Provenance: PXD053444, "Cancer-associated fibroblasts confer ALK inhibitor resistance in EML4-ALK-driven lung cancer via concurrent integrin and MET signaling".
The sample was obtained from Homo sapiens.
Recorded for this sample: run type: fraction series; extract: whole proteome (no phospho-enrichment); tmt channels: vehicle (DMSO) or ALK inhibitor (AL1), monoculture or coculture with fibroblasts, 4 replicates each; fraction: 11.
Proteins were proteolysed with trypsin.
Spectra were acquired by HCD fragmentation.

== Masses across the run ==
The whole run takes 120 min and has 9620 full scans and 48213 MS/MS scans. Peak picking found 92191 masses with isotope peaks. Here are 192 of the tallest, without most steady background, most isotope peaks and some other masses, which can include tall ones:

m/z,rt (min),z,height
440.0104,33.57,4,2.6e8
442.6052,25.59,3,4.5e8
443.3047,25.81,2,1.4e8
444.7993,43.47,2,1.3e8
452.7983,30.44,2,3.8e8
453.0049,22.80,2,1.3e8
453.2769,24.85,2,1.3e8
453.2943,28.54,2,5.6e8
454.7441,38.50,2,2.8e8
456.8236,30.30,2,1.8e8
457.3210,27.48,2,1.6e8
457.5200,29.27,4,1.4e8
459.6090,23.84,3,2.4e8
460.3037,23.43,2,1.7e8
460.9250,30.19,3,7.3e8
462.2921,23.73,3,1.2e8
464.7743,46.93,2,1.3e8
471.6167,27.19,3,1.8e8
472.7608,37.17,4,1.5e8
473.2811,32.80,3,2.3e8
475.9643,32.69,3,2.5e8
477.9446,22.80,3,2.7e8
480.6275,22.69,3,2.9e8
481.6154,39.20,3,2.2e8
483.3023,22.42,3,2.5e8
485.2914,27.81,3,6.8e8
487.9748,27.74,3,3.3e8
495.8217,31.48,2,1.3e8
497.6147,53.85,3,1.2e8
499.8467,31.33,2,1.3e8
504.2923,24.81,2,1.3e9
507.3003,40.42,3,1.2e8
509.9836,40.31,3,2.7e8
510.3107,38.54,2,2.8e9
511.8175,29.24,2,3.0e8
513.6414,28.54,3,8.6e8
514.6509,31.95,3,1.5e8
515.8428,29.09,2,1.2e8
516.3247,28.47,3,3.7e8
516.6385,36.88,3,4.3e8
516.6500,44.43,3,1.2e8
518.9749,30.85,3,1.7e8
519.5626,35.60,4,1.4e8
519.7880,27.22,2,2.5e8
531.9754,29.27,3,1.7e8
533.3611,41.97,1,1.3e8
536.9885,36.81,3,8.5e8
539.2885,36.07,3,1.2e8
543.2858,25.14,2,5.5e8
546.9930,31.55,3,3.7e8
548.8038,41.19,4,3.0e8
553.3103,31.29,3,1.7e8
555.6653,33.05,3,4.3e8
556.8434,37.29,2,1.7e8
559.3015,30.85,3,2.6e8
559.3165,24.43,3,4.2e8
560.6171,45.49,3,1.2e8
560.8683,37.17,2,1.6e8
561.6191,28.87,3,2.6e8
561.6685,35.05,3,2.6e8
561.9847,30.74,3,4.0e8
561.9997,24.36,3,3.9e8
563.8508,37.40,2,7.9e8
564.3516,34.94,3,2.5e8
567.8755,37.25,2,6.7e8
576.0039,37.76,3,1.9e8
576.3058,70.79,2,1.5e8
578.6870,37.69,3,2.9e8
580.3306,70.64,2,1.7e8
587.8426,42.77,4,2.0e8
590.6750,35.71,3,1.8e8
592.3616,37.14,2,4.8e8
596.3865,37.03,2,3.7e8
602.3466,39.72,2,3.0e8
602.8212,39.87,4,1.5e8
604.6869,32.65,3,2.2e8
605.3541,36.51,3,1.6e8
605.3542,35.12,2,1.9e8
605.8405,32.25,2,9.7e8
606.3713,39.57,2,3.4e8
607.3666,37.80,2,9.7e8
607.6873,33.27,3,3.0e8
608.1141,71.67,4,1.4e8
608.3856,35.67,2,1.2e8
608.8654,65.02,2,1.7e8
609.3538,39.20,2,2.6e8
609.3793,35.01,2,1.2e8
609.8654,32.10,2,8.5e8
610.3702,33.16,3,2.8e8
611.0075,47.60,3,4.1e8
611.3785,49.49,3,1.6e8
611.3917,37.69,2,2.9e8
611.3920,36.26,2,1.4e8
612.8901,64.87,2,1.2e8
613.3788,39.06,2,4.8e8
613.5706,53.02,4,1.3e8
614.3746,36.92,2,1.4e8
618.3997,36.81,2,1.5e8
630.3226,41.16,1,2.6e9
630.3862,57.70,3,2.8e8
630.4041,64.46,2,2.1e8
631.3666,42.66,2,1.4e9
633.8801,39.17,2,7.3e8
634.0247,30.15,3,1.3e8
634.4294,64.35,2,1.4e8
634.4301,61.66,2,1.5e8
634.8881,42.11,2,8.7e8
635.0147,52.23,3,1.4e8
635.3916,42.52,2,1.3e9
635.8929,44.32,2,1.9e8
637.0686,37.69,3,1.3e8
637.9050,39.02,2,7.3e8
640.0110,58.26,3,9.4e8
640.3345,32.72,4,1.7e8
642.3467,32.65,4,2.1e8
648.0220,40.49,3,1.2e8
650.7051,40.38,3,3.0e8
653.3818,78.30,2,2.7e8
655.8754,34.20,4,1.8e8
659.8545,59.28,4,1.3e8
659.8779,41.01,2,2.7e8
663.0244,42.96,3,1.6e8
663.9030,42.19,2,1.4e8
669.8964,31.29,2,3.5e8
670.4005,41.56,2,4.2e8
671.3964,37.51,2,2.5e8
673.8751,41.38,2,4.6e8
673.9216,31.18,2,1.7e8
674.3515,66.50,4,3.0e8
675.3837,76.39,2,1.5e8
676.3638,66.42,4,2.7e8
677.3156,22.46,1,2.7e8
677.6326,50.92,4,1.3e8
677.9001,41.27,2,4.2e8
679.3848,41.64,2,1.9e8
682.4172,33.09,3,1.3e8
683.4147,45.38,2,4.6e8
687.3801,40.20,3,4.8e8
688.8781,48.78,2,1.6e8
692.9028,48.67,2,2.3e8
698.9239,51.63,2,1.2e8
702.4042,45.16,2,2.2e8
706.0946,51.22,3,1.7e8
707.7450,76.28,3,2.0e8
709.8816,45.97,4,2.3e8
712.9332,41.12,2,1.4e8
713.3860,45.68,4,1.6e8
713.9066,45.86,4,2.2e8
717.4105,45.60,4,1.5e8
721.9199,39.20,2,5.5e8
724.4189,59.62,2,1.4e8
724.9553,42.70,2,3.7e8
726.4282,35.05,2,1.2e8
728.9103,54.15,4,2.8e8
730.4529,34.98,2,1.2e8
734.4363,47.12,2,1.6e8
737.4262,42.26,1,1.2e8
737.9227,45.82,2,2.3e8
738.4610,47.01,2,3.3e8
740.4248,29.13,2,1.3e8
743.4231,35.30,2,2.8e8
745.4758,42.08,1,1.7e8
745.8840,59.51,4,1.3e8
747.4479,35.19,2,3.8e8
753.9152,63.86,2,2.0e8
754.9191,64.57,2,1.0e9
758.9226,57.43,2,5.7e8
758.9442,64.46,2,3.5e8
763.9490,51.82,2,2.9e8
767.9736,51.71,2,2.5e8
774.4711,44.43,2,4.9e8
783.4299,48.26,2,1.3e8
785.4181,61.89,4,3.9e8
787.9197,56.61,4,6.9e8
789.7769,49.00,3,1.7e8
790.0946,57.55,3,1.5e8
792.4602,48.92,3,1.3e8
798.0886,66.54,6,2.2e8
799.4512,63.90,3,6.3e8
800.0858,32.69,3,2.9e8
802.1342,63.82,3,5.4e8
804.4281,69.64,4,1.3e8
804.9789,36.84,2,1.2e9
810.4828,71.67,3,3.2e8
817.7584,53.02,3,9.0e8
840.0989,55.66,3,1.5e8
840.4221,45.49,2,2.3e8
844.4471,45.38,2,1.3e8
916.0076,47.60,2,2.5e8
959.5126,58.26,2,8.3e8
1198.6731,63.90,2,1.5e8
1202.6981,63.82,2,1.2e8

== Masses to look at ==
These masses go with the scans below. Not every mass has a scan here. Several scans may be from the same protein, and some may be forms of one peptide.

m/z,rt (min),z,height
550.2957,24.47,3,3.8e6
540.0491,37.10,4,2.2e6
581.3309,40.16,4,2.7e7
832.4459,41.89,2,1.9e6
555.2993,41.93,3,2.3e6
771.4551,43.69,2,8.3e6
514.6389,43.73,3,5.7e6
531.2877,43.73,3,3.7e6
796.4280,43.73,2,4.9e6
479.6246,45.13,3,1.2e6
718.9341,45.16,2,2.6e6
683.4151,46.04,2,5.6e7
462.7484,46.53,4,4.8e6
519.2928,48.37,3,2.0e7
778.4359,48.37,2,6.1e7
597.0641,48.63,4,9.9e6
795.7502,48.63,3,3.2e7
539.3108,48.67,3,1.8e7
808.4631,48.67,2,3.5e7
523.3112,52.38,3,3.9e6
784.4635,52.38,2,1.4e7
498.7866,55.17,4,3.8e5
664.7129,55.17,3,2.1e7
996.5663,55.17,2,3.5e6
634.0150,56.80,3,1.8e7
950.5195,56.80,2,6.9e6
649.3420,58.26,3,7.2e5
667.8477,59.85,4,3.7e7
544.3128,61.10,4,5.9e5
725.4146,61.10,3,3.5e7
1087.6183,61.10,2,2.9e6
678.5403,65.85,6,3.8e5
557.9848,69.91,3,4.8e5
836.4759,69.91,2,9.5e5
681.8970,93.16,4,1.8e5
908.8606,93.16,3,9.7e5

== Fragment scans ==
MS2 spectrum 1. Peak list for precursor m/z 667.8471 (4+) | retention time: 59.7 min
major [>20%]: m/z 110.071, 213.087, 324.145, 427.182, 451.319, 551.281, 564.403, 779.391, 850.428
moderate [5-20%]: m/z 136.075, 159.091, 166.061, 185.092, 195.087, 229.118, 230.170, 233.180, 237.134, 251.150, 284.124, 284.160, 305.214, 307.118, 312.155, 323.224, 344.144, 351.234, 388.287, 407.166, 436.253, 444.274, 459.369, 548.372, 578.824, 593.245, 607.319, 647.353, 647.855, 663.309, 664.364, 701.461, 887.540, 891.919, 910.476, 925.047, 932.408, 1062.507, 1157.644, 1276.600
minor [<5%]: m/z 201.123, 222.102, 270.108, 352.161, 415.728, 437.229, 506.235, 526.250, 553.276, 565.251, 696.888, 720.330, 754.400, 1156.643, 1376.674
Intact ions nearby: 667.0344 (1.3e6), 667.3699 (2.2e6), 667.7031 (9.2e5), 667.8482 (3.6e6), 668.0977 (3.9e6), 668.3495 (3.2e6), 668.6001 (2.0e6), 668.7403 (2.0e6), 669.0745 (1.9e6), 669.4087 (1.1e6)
Assigned peaks:
110.071 Imm-H
159.091 Imm-W
185.092 int(PD-CO)
195.087 int(HG)
201.123 int(DI-CO)
213.087 int(PD)
229.118 int(DI)
237.134 int(VH)
251.150 int(HL)
270.108 int(GPD)
284.124 int(DAP)
305.214 intact tag
312.155 int(PDV)
324.145 int(WH)
344.144 int(DID)
351.234 y3++
352.161 int(DVH)
407.166 int(HGPD)
427.182 int(PDVD)
436.253 b1
437.229 int(WHL)
444.274 y4++
451.319 y1
526.250 int(PDVDV)
551.281 b2
564.403 y2
578.824 y7++
647.353 y8++
647.855 y8++ 13C
663.309 int(PDVDVH)
664.364 b3
696.888 y9++
701.461 y3
754.400 y10++
779.391 b4
850.428 b5
887.540 y4
1062.507 b7
1156.643 y7
1157.644 y7 13C
1276.600 b9
Ranked matches: {"[TMTpro]-MDIDAPDVDVHGPDWHLK[TMTpro]": "99%"}

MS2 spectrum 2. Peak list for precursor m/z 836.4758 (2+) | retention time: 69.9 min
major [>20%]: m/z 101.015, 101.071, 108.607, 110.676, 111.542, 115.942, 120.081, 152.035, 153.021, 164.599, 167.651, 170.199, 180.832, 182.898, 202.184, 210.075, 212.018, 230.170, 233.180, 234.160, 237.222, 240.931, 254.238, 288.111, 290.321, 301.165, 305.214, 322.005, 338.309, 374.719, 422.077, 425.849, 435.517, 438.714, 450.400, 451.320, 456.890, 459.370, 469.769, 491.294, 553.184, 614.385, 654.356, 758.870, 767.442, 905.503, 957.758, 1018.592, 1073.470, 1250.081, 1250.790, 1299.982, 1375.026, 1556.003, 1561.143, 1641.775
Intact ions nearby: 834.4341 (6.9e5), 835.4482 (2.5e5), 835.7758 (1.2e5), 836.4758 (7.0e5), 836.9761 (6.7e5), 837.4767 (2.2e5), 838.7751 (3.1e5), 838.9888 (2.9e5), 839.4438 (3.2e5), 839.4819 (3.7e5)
Assigned peaks:
120.081 Imm-F
305.214 intact tag
451.320 y1
491.294 b1
614.385 y2
654.356 b2
767.442 b3
905.503 y5
1018.592 y6
Ranked matches: {"[TMTpro]-WYLSGFYK[TMTpro]": "99%"}

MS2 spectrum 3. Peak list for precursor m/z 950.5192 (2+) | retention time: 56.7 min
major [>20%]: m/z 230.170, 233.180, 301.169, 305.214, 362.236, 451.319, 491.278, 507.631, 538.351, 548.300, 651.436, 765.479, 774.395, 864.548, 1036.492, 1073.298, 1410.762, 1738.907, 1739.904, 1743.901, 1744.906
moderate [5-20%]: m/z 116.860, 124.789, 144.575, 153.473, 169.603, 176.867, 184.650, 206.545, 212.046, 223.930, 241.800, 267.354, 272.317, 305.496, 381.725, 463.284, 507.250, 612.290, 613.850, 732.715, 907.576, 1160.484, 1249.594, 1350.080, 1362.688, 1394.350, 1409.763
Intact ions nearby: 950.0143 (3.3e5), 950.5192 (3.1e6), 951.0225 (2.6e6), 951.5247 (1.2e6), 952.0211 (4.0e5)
Assigned peaks:
305.214 intact tag
362.236 b1
451.319 y1
463.284 a2
491.278 b2
538.351 y2
548.300 b3
651.436 y3
765.479 y4
774.395 b5
864.548 y5
1036.492 b7
1249.594 b9
1362.688 b10
1409.763 y10
1410.762 y10 13C
Ranked matches: {"[TMTpro]-GEGPEFDVNLSK[TMTpro]": "99%"}

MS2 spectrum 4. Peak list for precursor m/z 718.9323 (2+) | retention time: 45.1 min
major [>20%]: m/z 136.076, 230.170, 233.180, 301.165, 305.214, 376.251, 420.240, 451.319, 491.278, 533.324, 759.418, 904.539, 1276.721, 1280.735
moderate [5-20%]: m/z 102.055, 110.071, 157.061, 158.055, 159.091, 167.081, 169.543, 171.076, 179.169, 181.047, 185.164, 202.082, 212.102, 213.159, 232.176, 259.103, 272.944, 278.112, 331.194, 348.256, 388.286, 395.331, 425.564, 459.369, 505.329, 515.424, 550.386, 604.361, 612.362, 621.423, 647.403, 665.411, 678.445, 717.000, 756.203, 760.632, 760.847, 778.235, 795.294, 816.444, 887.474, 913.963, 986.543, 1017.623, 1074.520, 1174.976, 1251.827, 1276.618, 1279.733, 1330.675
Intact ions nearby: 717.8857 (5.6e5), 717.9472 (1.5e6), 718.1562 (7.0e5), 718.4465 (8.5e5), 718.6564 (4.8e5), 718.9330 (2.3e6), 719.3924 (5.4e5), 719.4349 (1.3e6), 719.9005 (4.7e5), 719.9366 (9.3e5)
Assigned peaks:
102.055 Imm-E
305.214 intact tag
420.240 b1
451.319 y1
505.329 a2
533.324 b2
550.386 y2
612.362 b3-H2O
621.423 y3
678.445 y4
759.418 b4
816.444 b5
887.474 b6
904.539 y6
986.543 b7
1017.623 y7
Ranked matches: {"[TMTpro]-DLPEGAVK[TMTpro]": "99%"}

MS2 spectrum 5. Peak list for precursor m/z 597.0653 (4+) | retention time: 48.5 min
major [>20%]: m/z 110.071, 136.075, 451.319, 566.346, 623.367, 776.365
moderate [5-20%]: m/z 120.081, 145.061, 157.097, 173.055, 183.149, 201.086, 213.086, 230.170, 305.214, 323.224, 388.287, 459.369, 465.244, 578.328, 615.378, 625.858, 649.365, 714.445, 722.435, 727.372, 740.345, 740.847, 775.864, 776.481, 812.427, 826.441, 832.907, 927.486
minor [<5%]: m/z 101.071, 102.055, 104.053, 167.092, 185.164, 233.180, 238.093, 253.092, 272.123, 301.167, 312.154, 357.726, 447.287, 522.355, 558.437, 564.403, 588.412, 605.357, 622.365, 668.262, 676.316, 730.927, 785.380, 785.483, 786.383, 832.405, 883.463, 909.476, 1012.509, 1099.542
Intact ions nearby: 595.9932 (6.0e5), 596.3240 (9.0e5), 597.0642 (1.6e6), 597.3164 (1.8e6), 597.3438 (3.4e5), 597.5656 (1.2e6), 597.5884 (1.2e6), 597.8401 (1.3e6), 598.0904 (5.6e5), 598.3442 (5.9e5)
Assigned peaks:
101.071 Imm-Q
102.055 Imm-E
110.071 Imm-H
136.075 Imm-Y
145.061 int(GD-CO)
157.097 int(VG)
173.055 int(GD)
201.086 int(AE)
253.092 int(HD)
272.123 int(VGD)
305.214 intact tag
451.319 y1
465.244 b1
566.346 y2
578.328 b2
605.357 y3-H2O
623.367 y3
649.365 b3
676.316 b9++
722.435 y4
740.345 b10++
740.847 b10++ 13C
775.864 b11++
776.365 b11++ 13C
812.427 b4
832.405 b12++
883.463 b5
1012.509 b6
1099.542 b7
Ranked matches: {"[TMTpro]-C[Carbamidomethyl]IAYAESHDQALVGDK[TMTpro]": "99%"}

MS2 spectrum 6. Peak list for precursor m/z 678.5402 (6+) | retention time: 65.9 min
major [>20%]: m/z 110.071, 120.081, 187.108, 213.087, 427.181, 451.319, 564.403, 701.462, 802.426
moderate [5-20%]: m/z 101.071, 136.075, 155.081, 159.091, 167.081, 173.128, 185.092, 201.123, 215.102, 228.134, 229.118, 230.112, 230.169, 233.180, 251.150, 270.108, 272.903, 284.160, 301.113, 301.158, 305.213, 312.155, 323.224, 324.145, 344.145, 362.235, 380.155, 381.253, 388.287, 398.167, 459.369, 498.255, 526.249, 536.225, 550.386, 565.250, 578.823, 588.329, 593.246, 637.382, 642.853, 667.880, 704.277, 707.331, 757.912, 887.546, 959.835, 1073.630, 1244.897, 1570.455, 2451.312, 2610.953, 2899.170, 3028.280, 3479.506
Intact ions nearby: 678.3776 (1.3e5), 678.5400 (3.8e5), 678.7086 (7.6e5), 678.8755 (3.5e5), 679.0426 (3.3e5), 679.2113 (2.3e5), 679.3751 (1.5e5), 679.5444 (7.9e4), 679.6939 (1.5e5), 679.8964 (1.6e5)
Assigned peaks:
101.071 Imm-Q
110.071 Imm-H
159.091 Imm-W
270.108 int(GPD)
305.213 intact tag
312.155 int(DVP)
344.145 int(EVD)
362.235 b1
398.167 int(QGPD)
427.181 int(DVPD)
451.319 y1
526.249 int(PDVDV)
536.225 int(PDWH)
564.403 y2
578.823 y7++
588.329 b3
642.853 y8++
701.462 y3
802.426 b5
887.546 y4
2451.312 b17-H2O
Ranked matches: {"[TMTpro]-GPEVDIRDPK[TMTpro]VDIDVPDVDVQGPDWHLK[TMTpro]": "90%"}

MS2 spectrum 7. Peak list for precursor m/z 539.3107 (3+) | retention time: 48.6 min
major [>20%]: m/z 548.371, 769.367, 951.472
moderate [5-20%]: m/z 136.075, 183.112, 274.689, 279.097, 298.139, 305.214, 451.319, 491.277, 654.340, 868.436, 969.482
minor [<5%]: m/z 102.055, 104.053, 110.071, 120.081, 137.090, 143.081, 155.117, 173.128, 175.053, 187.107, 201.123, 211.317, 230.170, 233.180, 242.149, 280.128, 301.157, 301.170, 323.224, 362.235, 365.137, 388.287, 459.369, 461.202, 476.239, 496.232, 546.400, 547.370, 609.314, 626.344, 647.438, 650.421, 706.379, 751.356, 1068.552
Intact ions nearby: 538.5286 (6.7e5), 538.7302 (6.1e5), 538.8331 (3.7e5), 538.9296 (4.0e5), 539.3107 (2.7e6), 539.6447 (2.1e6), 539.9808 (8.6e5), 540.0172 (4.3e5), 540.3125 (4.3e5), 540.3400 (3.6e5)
Assigned peaks:
102.055 Imm-E
136.075 Imm-Y
173.128 int(VT-CO)
183.112 int(VT-H2O)
201.123 int(VT)
274.689 y2++
279.097 int(YD)
305.214 intact tag
362.235 b1
451.319 y1
491.277 b2
548.371 y2
626.344 a3
647.438 y3
654.340 b3
751.356 b4-H2O
769.367 b4
868.436 b5
951.472 b6-H2O
969.482 b6
1068.552 b7
Ranked matches: {"[TMTpro]-GEYDVTVPK[TMTpro]": "99%"}

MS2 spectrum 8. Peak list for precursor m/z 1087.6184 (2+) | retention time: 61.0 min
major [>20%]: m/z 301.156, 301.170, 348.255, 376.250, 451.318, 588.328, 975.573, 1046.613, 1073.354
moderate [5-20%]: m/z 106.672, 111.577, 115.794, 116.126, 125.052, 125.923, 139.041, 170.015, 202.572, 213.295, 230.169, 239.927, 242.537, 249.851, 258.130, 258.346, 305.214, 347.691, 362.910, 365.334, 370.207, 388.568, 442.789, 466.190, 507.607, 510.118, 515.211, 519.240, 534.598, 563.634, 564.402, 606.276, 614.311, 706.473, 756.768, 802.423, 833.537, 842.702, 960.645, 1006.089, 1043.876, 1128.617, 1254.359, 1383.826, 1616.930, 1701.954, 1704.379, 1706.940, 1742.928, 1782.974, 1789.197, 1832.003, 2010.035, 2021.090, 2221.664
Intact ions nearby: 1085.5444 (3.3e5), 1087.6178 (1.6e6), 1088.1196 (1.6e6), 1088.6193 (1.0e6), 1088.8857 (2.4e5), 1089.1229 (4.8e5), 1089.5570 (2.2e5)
Assigned peaks:
305.214 intact tag
348.255 a1
376.250 b1
451.318 y1
564.402 y2
588.328 b3
706.473 y4
802.423 b5
975.573 y7
1046.613 y8
1128.617 b8
Ranked matches: {"[TMTpro]-APDVDVNIAGPDAALK[TMTpro]": "99%"}

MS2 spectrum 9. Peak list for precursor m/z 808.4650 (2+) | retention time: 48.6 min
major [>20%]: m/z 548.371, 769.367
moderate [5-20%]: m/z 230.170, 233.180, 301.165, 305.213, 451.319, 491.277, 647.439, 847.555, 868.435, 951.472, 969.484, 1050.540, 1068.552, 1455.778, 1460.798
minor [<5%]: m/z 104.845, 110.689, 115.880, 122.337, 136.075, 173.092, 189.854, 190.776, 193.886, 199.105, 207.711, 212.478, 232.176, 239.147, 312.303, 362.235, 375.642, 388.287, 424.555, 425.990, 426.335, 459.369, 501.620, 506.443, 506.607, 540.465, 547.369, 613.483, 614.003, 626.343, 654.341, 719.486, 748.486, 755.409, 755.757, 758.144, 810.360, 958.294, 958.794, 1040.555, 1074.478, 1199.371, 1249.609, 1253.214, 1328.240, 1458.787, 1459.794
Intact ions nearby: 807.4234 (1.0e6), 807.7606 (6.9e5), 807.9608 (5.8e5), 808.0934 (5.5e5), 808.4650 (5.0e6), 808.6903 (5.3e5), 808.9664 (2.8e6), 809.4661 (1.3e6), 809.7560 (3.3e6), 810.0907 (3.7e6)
Same neutral mass as scan 7, in a different charge state and at about the same time. Recurring here: that scan's b3, b4, b5, b6, b7, y1, y2 and y3.
Assigned peaks:
136.075 Imm-Y
305.213 intact tag
362.235 b1
451.319 y1
491.277 b2
548.371 y2
626.343 a3
647.439 y3
654.341 b3
748.486 y4
769.367 b4
847.555 y5
868.435 b5
951.472 b6-H2O
969.484 b6
1040.555 a7
1050.540 b7-H2O
1068.552 b7
Ranked matches: {"[TMTpro]-GEYDVTVPK[TMTpro]": "99%"}

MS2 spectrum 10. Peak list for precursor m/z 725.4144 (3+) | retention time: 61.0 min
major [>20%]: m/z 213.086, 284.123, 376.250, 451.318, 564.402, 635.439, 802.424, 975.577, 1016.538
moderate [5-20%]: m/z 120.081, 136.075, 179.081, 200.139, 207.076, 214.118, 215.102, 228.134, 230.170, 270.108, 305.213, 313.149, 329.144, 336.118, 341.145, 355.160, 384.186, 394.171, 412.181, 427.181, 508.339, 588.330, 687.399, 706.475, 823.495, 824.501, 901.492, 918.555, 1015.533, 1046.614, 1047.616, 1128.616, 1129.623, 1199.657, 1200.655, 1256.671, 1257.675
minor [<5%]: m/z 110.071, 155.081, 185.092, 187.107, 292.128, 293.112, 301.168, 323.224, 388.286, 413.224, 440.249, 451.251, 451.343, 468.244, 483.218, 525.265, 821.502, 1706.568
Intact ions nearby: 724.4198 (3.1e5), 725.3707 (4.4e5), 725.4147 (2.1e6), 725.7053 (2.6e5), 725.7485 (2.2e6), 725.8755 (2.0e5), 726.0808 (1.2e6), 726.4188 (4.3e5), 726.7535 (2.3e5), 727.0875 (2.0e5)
Same neutral mass as scan 8, at another charge and at about the same time. Shared peaks include that scan's b3, b5, b8, y1, y2, y4, y7 and y8.
Assigned peaks:
155.081 int(GP)
185.092 int(PD-CO)
187.107 int(DV-CO)
200.139 int(NI-CO)
213.086 int(PD)
214.118 int(VN)
215.102 int(DV)
228.134 int(NI)
270.108 int(GPD)
284.123 int(PDA)
305.213 intact tag
329.144 int(DVN)
341.145 int(AGPD)
355.160 int(PDAA)
376.250 b1
427.181 int(PDVD)
451.318 y1
468.244 int(PDAAL)
564.402 y2
588.330 b3
635.439 y3
687.399 b4
706.475 y4
802.424 b5
821.502 y5
901.492 b6
918.555 y6
975.577 y7
1015.533 b7
1016.538 b7 13C
1046.614 y8
1047.616 y8 13C
1128.616 b8
1129.623 b8 13C
1199.657 b9
1200.655 b9 13C
1256.671 b10
1257.675 b10 13C
Ranked matches: {"[TMTpro]-APDVDVNIAGPDAALK[TMTpro]": "99%"}

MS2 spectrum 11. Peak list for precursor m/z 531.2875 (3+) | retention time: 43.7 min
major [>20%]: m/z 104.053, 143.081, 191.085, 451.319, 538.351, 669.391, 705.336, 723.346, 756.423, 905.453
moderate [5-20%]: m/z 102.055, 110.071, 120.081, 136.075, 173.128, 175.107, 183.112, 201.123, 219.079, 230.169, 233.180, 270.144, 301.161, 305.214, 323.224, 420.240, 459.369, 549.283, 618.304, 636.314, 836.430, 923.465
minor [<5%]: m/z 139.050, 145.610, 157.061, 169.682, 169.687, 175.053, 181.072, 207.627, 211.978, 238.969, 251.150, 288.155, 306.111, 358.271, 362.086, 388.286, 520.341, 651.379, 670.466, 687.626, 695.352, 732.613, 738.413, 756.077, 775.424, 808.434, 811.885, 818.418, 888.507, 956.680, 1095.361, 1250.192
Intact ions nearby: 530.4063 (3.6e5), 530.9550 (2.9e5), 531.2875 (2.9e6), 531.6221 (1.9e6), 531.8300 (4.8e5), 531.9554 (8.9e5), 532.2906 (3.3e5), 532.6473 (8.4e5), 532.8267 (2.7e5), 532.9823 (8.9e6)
Assigned peaks:
102.055 Imm-E
104.053 Imm-M
173.128 int(SL-CO)
183.112 int(SL-H2O)
191.085 int(SM-CO)
201.123 int(SL)
219.079 int(SM)
270.144 int(SSL-H2O)
288.155 int(SSL)
305.214 intact tag
306.111 int(SMS)
420.240 b1
451.319 y1
520.341 y2-H2O
538.351 y2
549.283 b2
618.304 b3-H2O
636.314 b3
651.379 y3-H2O
669.391 y3
695.352 a4
705.336 b4-H2O
723.346 b4
738.413 y4-H2O
756.423 y4
808.434 a5
818.418 b5-H2O
836.430 b5
905.453 b6-H2O
923.465 b6
Ranked matches: {"[TMTpro]-DESSLSMSK[TMTpro]": "99%"}

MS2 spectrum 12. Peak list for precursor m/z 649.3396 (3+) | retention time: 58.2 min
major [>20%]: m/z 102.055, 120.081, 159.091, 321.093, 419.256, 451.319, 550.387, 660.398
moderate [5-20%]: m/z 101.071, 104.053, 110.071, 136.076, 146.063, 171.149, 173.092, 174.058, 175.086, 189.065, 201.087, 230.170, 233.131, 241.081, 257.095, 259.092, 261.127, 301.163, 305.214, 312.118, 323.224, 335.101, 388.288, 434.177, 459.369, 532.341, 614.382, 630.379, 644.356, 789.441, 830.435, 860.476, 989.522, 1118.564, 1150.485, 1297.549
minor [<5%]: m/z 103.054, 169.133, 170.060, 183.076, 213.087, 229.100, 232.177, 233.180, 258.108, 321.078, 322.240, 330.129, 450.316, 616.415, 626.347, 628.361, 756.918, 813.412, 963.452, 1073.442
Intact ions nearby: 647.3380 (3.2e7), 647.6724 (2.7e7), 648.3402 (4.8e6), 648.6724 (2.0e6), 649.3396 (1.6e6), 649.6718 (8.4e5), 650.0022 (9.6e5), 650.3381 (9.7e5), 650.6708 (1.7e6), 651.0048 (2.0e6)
Assigned peaks:
102.055 Imm-E
104.053 Imm-M
120.081 Imm-F
146.063 a1
174.058 b1
233.131 int(M[Oxidation]L-CO)
257.095 b2-CH4SO
261.127 int(M[Oxidation]L)
305.214 intact tag
321.093 b2
434.177 b3
451.319 y1
550.387 y2
756.918 y11++
1150.485 b10
1297.549 b11
Ranked matches: {"[Acetyl]-MM[Oxidation]LSTEGREGFVVK[TMTpro]": "95%"}

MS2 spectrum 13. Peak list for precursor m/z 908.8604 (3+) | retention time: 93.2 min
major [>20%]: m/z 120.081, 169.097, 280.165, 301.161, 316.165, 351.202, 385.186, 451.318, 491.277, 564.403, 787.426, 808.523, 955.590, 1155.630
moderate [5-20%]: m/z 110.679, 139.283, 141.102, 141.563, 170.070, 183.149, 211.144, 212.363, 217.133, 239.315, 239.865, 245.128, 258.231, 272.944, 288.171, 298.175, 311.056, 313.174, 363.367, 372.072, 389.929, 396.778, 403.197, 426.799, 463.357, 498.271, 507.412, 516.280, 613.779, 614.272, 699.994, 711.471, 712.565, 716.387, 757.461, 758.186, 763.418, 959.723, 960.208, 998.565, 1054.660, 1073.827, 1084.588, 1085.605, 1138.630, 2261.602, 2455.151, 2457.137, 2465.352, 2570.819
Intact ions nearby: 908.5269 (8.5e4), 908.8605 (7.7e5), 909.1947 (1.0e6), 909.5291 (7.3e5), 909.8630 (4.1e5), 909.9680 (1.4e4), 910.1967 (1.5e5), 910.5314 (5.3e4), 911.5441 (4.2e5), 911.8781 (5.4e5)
Assigned peaks:
120.081 Imm-F
141.102 int(AP-CO)
169.097 int(AP)
183.149 int(PL-CO)
211.144 int(PL)
217.133 int(FP-CO)
245.128 int(FP)
280.165 int(PLS-H2O)
298.175 int(PLS)
316.165 int(PAF)
403.197 int(PAFS)
451.318 y1
491.277 b2
516.280 int(PAFSL)
564.403 y2
711.471 y3
716.387 b5
787.426 b6
808.523 y4
955.590 y5
1054.660 y6
1084.588 b9
1155.630 b10
Ranked matches: {"[TMTpro]-GEPGAAPLSAPAFSLVFPFLK[TMTpro]": "99%"}

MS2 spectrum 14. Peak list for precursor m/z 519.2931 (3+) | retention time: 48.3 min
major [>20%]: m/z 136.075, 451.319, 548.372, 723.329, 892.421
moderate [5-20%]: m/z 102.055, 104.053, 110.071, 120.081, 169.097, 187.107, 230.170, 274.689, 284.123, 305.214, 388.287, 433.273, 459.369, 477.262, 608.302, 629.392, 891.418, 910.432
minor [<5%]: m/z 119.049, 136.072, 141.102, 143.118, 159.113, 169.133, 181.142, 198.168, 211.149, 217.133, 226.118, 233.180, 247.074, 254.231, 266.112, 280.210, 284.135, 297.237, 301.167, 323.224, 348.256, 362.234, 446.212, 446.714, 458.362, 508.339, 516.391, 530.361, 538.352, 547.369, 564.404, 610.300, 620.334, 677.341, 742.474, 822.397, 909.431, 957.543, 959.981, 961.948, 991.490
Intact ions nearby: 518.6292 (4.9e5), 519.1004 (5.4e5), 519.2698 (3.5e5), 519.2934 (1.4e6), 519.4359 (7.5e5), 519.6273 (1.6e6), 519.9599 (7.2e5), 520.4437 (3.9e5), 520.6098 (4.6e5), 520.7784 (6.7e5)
Assigned peaks:
104.053 Imm-M
159.113 int(VS-CO)
169.097 int(VS-H2O)
187.107 int(VS)
247.074 int(DM)
274.689 y2++
305.214 intact tag
362.234 b1
451.319 y1
477.262 b2
530.361 y2-H2O
548.372 y2
608.302 b3
723.329 b4
822.397 b5
891.418 b6-H2O
909.431 b6
Ranked matches: {"[TMTpro]-GDMDVSVPK[TMTpro]": "99%"}

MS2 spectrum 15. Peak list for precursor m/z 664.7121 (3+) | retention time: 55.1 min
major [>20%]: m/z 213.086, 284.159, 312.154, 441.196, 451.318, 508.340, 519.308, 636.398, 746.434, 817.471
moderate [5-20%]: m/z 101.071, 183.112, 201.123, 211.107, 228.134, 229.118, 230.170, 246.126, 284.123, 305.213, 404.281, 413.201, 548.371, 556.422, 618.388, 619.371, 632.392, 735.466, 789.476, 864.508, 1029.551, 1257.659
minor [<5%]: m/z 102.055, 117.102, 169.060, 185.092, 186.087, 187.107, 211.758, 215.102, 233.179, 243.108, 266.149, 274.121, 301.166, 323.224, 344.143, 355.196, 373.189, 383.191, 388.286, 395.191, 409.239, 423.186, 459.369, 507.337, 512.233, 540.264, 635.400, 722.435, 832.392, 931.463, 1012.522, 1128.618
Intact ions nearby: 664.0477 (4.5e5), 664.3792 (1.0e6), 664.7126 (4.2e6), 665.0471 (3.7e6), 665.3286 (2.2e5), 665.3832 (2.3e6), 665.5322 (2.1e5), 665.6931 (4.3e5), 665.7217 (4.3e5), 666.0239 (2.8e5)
Assigned peaks:
101.071 Imm-Q
102.055 Imm-E
185.092 int(PD-CO)
186.087 int(NA)
187.107 int(DV-CO)
201.123 int(DI-CO)
213.086 int(PD)
215.102 int(DV)
228.134 int(IN)
229.118 int(DI)
284.123 int(APD)
305.213 intact tag
312.154 int(PDV)
344.143 int(DVE)
383.191 int(APDV)
404.281 b1
441.196 int(PDVE)
451.318 y1
508.340 y2
519.308 b2
540.264 int(PDVEV)
618.388 y3-H2O
619.371 y3-NH3
632.392 b3
636.398 y3
735.466 y4
746.434 b4
789.476 a5
817.471 b5
864.508 y5
1012.522 b7-NH3
1029.551 b7
1128.618 b8
1257.659 b9
Ranked matches: {"[TMTpro]-VDINAPDVEVQGK[TMTpro]": "99%"}

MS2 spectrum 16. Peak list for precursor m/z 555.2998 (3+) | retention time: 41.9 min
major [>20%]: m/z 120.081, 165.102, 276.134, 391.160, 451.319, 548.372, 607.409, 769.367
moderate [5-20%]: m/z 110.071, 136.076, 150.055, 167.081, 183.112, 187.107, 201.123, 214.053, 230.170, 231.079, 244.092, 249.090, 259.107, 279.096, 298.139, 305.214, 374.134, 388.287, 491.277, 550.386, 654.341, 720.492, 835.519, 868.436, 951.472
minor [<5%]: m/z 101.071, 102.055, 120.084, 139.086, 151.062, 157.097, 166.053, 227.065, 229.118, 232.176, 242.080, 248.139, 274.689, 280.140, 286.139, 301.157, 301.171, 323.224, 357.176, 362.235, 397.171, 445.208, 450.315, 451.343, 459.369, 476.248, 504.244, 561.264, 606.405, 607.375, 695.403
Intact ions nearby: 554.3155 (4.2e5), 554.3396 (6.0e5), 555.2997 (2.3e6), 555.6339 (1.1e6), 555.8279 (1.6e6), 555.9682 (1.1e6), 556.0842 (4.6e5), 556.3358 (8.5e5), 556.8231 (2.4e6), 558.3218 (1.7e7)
Assigned peaks:
102.055 Imm-E
136.076 Imm-Y
274.689 y2++
305.214 intact tag
362.235 b1
445.208 int(VTM[Oxidation]P)
451.319 y1
491.277 b2
548.372 y2
654.341 b3
695.403 y3
769.367 b4
868.436 b5
951.472 b6-H2O
Ranked matches: {"[TMTpro]-GEYDVTM[Oxidation]PK[TMTpro]": "99%"}

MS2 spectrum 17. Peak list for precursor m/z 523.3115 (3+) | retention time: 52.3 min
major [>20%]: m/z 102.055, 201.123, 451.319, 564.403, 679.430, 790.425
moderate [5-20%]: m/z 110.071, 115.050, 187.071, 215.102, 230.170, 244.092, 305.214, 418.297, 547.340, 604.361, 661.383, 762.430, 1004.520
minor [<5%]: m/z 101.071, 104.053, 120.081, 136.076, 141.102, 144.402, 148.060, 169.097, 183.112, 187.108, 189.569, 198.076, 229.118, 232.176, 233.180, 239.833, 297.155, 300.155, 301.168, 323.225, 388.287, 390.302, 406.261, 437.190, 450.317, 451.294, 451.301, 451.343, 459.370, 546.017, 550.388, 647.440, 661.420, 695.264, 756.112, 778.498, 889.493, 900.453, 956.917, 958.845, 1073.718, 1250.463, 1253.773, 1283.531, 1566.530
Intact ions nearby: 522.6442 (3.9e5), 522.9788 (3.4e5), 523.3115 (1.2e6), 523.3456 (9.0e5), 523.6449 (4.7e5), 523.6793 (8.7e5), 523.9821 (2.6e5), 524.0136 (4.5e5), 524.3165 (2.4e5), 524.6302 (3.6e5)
Assigned peaks:
102.055 Imm-E
115.050 int(GG)
187.071 int(EG)
187.108 int(VD-CO)
201.123 int(EV-CO)
215.102 int(VD)
229.118 int(EV)
244.092 int(EGG)
305.214 intact tag
390.302 a1
418.297 b1
451.319 y1
547.340 b2
564.403 y2
604.361 b3
661.383 b4
661.420 y3-H2O
679.430 y3
762.430 a5
778.498 y4
790.425 b5
889.493 b6
1004.520 b7
Ranked matches: {"[TMTpro]-LEGGEVDLK[TMTpro]": "99%"}

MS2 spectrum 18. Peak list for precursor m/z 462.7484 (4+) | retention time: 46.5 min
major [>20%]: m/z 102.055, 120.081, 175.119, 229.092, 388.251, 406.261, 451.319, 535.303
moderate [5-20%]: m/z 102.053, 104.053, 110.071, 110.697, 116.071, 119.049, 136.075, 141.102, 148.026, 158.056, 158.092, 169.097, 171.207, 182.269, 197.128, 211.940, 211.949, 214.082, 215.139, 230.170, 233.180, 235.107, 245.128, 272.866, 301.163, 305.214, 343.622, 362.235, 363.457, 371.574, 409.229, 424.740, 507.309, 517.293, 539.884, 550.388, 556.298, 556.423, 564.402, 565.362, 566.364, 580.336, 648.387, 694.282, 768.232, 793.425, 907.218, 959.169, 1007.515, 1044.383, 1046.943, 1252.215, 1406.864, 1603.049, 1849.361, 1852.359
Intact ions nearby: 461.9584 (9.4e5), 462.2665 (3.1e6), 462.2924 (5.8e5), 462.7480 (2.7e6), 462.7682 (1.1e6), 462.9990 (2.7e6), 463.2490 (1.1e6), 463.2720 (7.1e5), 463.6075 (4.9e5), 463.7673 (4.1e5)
Assigned peaks:
102.055 Imm-E
110.071 Imm-H
120.081 Imm-F
158.092 y1-NH3
175.119 y1
305.214 intact tag
406.261 b1
409.229 y3
507.309 a2
517.293 b2-H2O
535.303 b2
556.298 y4
648.387 b3
Ranked matches: {"[TMTpro]-TEIEDFPRFPHR": "99%"}

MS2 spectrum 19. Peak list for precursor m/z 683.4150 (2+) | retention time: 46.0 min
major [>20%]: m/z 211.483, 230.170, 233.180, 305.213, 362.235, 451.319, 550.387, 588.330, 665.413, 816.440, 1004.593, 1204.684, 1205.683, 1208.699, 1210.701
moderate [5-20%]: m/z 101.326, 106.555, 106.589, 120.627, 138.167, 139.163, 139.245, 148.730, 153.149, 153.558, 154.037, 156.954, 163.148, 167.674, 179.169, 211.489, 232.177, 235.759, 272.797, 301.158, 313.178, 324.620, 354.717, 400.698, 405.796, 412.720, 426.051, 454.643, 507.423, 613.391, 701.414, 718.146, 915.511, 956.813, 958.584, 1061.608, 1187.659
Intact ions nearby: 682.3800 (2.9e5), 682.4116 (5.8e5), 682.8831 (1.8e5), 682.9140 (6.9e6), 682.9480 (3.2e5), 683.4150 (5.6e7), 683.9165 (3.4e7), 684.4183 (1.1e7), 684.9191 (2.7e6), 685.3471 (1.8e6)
Assigned peaks:
305.213 intact tag
362.235 b1
451.319 y1
550.387 y2
588.330 b3
665.413 y3
701.414 b4
816.440 b5
915.511 b6
1004.593 y6
Ranked matches: {"[TMTpro]-GPEIDVK[TMTpro]": "50%", "[TMTpro]-GPELDVK[TMTpro]": "50%"}

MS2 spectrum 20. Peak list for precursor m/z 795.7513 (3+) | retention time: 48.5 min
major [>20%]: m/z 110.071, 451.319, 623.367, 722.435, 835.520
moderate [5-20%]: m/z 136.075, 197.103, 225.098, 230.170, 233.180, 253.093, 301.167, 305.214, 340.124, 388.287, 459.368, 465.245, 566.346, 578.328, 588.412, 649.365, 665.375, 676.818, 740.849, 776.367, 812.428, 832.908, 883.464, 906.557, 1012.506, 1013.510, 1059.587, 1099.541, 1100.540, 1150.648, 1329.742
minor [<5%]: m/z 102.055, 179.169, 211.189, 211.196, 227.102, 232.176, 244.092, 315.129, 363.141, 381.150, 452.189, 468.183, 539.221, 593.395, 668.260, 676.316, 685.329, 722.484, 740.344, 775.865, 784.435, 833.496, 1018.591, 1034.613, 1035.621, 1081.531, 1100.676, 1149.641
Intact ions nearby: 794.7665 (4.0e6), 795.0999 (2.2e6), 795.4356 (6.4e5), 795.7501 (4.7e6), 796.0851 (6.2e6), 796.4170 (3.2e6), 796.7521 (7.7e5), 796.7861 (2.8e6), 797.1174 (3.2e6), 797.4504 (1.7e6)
The same neutral mass as scan 5, in a different charge state and at about the same time. The peaks in common include scan 5's b7, b9++, b10++, b11++, y1, y2, y3 and y4.
Assigned peaks:
102.055 Imm-E
110.071 Imm-H
136.075 Imm-Y
197.103 int(SH-CO)
225.098 int(SH)
244.092 int(DQ)
253.093 int(HD)
305.214 intact tag
315.129 int(DQA)
340.124 int(SHD)
381.150 int(HDQ)
451.319 y1
452.189 int(HDQA)
465.245 b1
468.183 int(SHDQ)
566.346 y2
578.328 b2
623.367 y3
649.365 b3
676.316 b9++
722.435 y4
740.344 b10++
740.849 b10++ 13C
775.865 b11++
776.367 b11++ 13C
784.435 a4
812.428 b4
835.520 y5
883.464 b5
906.557 y6
1012.506 b6
1013.510 b6 13C
1034.613 y7
1035.621 y7 13C
1081.531 b7-H2O
1099.541 b7
1100.540 b7 13C
1149.641 y8
1150.648 y8 13C
Ranked matches: {"[TMTpro]-C[Carbamidomethyl]IAYAESHDQALVGDK[TMTpro]": "99%"}

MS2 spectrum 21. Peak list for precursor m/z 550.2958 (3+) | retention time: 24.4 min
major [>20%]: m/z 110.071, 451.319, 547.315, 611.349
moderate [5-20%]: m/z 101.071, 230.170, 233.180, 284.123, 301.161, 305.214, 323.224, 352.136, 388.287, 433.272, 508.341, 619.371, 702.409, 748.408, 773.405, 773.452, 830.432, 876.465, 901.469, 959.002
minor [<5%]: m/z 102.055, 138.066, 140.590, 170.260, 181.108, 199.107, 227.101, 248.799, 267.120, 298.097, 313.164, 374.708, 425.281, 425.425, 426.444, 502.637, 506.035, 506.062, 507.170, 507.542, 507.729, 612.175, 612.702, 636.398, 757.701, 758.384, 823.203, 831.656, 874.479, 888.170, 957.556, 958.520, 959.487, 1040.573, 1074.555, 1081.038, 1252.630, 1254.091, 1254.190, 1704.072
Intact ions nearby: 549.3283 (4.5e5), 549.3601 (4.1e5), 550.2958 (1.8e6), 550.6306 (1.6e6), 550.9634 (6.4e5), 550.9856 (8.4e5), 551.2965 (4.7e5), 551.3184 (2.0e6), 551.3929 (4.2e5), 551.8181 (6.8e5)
Assigned peaks:
102.055 Imm-E
110.071 Imm-H
199.107 int(PE-CO)
227.101 int(PE)
284.123 int(PEG)
298.097 int(HC[Carbamidomethyl])
305.214 intact tag
374.708 y3++
433.272 b2
451.319 y1
547.315 b3
611.349 y2
748.408 y3
773.405 b5
830.432 b6
876.465 y5
901.469 b7
Ranked matches: {"[TMTpro]-GANPEGAHC[Carbamidomethyl]K[TMTpro]": "99%"}

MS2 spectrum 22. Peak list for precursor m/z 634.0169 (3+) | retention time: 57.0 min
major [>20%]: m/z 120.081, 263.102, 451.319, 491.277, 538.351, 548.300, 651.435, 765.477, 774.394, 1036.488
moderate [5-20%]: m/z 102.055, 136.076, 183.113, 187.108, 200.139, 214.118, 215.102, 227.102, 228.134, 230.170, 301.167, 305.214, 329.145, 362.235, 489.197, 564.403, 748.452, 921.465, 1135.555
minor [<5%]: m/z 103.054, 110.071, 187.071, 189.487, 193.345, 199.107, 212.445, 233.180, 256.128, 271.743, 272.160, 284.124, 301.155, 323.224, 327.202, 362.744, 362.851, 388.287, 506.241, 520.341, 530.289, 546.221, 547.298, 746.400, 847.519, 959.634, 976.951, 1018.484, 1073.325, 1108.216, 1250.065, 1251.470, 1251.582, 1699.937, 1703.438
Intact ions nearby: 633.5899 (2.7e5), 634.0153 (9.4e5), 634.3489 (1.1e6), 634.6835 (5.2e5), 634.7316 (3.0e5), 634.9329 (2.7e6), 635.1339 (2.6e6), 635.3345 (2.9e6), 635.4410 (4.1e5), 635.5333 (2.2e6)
Same neutral mass as scan 3, at another charge and at about the same time. Shared peaks include that scan's b2, b3, b5, b7, y1, y2, y3 and y4.
Assigned peaks:
102.055 Imm-E
120.081 Imm-F
187.071 int(EG)
187.108 int(DV-CO)
199.107 int(PE-CO)
200.139 int(NL-CO)
214.118 int(VN)
215.102 int(DV)
227.102 int(PE)
228.134 int(NL)
263.102 int(FD)
284.124 int(EGP)
305.214 intact tag
327.202 int(VNL)
329.145 int(DVN)
362.235 b1
451.319 y1
489.197 int(PEFD)
491.277 b2
520.341 y2-H2O
530.289 b3-H2O
538.351 y2
548.300 b3
651.435 y3
746.400 a5
748.452 y4-NH3
765.477 y4
774.394 b5
847.519 y5-NH3
921.465 b6
1018.484 b7-H2O
1036.488 b7
1135.555 b8
Ranked matches: {"[TMTpro]-GEGPEFDVNLSK[TMTpro]": "99%"}

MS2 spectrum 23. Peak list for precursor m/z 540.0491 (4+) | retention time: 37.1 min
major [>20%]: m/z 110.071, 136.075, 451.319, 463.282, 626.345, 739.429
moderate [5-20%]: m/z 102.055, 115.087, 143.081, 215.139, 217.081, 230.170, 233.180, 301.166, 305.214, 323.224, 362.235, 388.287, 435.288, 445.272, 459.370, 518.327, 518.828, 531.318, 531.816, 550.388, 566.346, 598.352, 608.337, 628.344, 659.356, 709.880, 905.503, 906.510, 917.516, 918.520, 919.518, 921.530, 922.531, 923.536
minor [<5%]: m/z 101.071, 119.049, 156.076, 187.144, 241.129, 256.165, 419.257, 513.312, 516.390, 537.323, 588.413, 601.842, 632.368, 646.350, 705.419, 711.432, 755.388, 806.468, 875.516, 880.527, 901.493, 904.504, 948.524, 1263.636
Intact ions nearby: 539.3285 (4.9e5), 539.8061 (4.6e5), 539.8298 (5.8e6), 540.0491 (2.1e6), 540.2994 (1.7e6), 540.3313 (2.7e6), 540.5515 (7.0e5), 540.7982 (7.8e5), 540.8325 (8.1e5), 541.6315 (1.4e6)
Assigned peaks:
102.055 Imm-E
110.071 Imm-H
136.075 Imm-Y
187.144 int(LT-CO)
215.139 int(LT)
217.081 int(TD)
305.214 intact tag
362.235 b1
435.288 a2
445.272 b2-H2O
451.319 y1
463.282 b2
537.323 y6++
550.388 y2
598.352 a3
601.842 y7++
608.337 b3-H2O
626.345 b3
659.356 y8++
709.880 y9++
711.432 a4
739.429 b4
Ranked matches: {"[TMTpro]-GTYLTDETHREVK[TMTpro]": "99%"}

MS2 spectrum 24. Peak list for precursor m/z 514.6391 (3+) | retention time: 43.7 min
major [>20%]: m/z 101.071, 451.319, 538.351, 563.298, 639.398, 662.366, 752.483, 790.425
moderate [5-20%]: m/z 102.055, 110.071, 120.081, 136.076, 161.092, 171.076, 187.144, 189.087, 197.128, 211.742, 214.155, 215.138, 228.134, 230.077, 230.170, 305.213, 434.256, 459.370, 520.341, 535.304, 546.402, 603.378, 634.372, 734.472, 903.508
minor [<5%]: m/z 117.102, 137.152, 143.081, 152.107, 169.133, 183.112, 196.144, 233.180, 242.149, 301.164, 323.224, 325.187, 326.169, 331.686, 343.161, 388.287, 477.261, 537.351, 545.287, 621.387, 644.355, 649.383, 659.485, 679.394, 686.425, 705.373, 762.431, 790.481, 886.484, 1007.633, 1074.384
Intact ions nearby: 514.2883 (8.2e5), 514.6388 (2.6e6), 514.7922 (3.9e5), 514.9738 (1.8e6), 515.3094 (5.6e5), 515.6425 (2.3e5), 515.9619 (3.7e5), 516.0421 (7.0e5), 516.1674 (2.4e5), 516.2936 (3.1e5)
Assigned peaks:
101.071 Imm-Q
102.055 Imm-E
161.092 int(TS-CO)
171.076 int(TS-H2O)
187.144 int(LT-CO)
189.087 int(TS)
197.128 int(LT-H2O)
214.155 int(QL-CO)
215.138 int(LT)
228.134 int(VQ)
242.149 int(QL)
305.213 intact tag
434.256 b1
451.319 y1
520.341 y2-H2O
535.304 a2
538.351 y2
545.287 b2-H2O
563.298 b2
621.387 y3-H2O
634.372 a3
639.398 y3
644.355 b3-H2O
662.366 b3
734.472 y4-H2O
752.483 y4
762.431 a4
790.425 b4
886.484 b5-NH3
903.508 b5
Ranked matches: {"[TMTpro]-EEVQLTSK[TMTpro]": "99%"}

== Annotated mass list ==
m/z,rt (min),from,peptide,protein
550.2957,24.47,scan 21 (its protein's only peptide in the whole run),[TMTpro]-GANPEGAHC[Carbamidomethyl]K[TMTpro],PCDHGC3 (rests on one peptide)
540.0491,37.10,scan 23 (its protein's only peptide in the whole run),[TMTpro]-GTYLTDETHREVK[TMTpro],CD46 (rests on one peptide)
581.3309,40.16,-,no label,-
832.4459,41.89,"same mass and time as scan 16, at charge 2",[TMTpro]-GEYDVTM[Oxidation]PK[TMTpro],AHNAK
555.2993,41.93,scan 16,[TMTpro]-GEYDVTM[Oxidation]PK[TMTpro],AHNAK
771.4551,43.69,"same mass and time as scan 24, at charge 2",[TMTpro]-EEVQLTSK[TMTpro],GCN1
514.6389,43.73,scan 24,[TMTpro]-EEVQLTSK[TMTpro],GCN1
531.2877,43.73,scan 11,[TMTpro]-DESSLSMSK[TMTpro],OSBPL8
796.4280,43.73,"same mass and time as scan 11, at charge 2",[TMTpro]-DESSLSMSK[TMTpro],OSBPL8
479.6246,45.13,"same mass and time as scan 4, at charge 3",[TMTpro]-DLPEGAVK[TMTpro],GCN1
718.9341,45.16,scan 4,[TMTpro]-DLPEGAVK[TMTpro],GCN1
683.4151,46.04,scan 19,[TMTpro]-GPEIDVK[TMTpro] (I or L uncertain),AHNAK
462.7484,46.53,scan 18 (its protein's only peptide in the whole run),[TMTpro]-TEIEDFPRFPHR,HEXA (rests on one peptide)
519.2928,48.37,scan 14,[TMTpro]-GDMDVSVPK[TMTpro],AHNAK
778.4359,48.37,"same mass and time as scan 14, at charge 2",[TMTpro]-GDMDVSVPK[TMTpro],AHNAK
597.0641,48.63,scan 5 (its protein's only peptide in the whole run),[TMTpro]-C[Carbamidomethyl]IAYAESHDQALVGDK[TMTpro],GBE1 (rests on one peptide)
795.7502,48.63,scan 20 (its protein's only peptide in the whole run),[TMTpro]-C[Carbamidomethyl]IAYAESHDQALVGDK[TMTpro],GBE1 (rests on one peptide)
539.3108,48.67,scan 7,[TMTpro]-GEYDVTVPK[TMTpro],AHNAK
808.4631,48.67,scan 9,[TMTpro]-GEYDVTVPK[TMTpro],AHNAK
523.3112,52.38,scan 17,[TMTpro]-LEGGEVDLK[TMTpro],AHNAK
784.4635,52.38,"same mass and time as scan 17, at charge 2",[TMTpro]-LEGGEVDLK[TMTpro],AHNAK
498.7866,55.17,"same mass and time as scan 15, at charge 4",[TMTpro]-VDINAPDVEVQGK[TMTpro],AHNAK
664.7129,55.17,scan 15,[TMTpro]-VDINAPDVEVQGK[TMTpro],AHNAK
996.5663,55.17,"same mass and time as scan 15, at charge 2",[TMTpro]-VDINAPDVEVQGK[TMTpro],AHNAK
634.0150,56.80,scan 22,[TMTpro]-GEGPEFDVNLSK[TMTpro],AHNAK
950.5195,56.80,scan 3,[TMTpro]-GEGPEFDVNLSK[TMTpro],AHNAK
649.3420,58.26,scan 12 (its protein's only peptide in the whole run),[Acetyl]-MM[Oxidation]LSTEGREGFVVK[TMTpro],HNRNPH2 (rests on one peptide)
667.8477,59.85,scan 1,[TMTpro]-MDIDAPDVDVHGPDWHLK[TMTpro],AHNAK
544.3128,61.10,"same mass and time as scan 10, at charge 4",[TMTpro]-APDVDVNIAGPDAALK[TMTpro],AHNAK
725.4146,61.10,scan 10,[TMTpro]-APDVDVNIAGPDAALK[TMTpro],AHNAK
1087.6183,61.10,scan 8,[TMTpro]-APDVDVNIAGPDAALK[TMTpro],AHNAK
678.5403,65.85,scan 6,[TMTpro]-GPEVDIRDPK[TMTpro]VDIDVPDVDVQGPDWHLK[TMTpro],AHNAK
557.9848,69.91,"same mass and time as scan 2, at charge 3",[TMTpro]-WYLSGFYK[TMTpro],OSBPL8 (or a close relative)
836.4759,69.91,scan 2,[TMTpro]-WYLSGFYK[TMTpro],OSBPL8 (or a close relative)
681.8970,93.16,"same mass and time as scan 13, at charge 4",[TMTpro]-GEPGAAPLSAPAFSLVFPFLK[TMTpro],GCN1
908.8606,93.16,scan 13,[TMTpro]-GEPGAAPLSAPAFSLVFPFLK[TMTpro],GCN1

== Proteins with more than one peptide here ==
- Scans 1, 3, 6, 7, 8, 9, 10, 14, 15, 16, 17, 19 and 22: 10 peptides of Neuroblast differentiation-associated protein AHNAK (AHNAK, Q09666). These scans cover residues 713-721, 834-842, 1013-1024, 1610-1616, 1669-1677, 2030-2047, 3385-3397, 4624-4651, 4937-4945 and 5057-5072 of its 5890 residues.
- Scans 2 and 11: 2 peptides of Oxysterol-binding protein-related protein 8 (OSBPL8, Q9BZF1). These scans cover residues 86-94 and 468-475 of its 889 residues. 1 of the peptides could also come from a close relative.
- Scans 4, 13 and 24: 3 peptides of Stalled ribosome sensor GCN1 (GCN1, Q92616). These scans cover residues 41-48, 822-829 and 966-986 of its 2671 residues.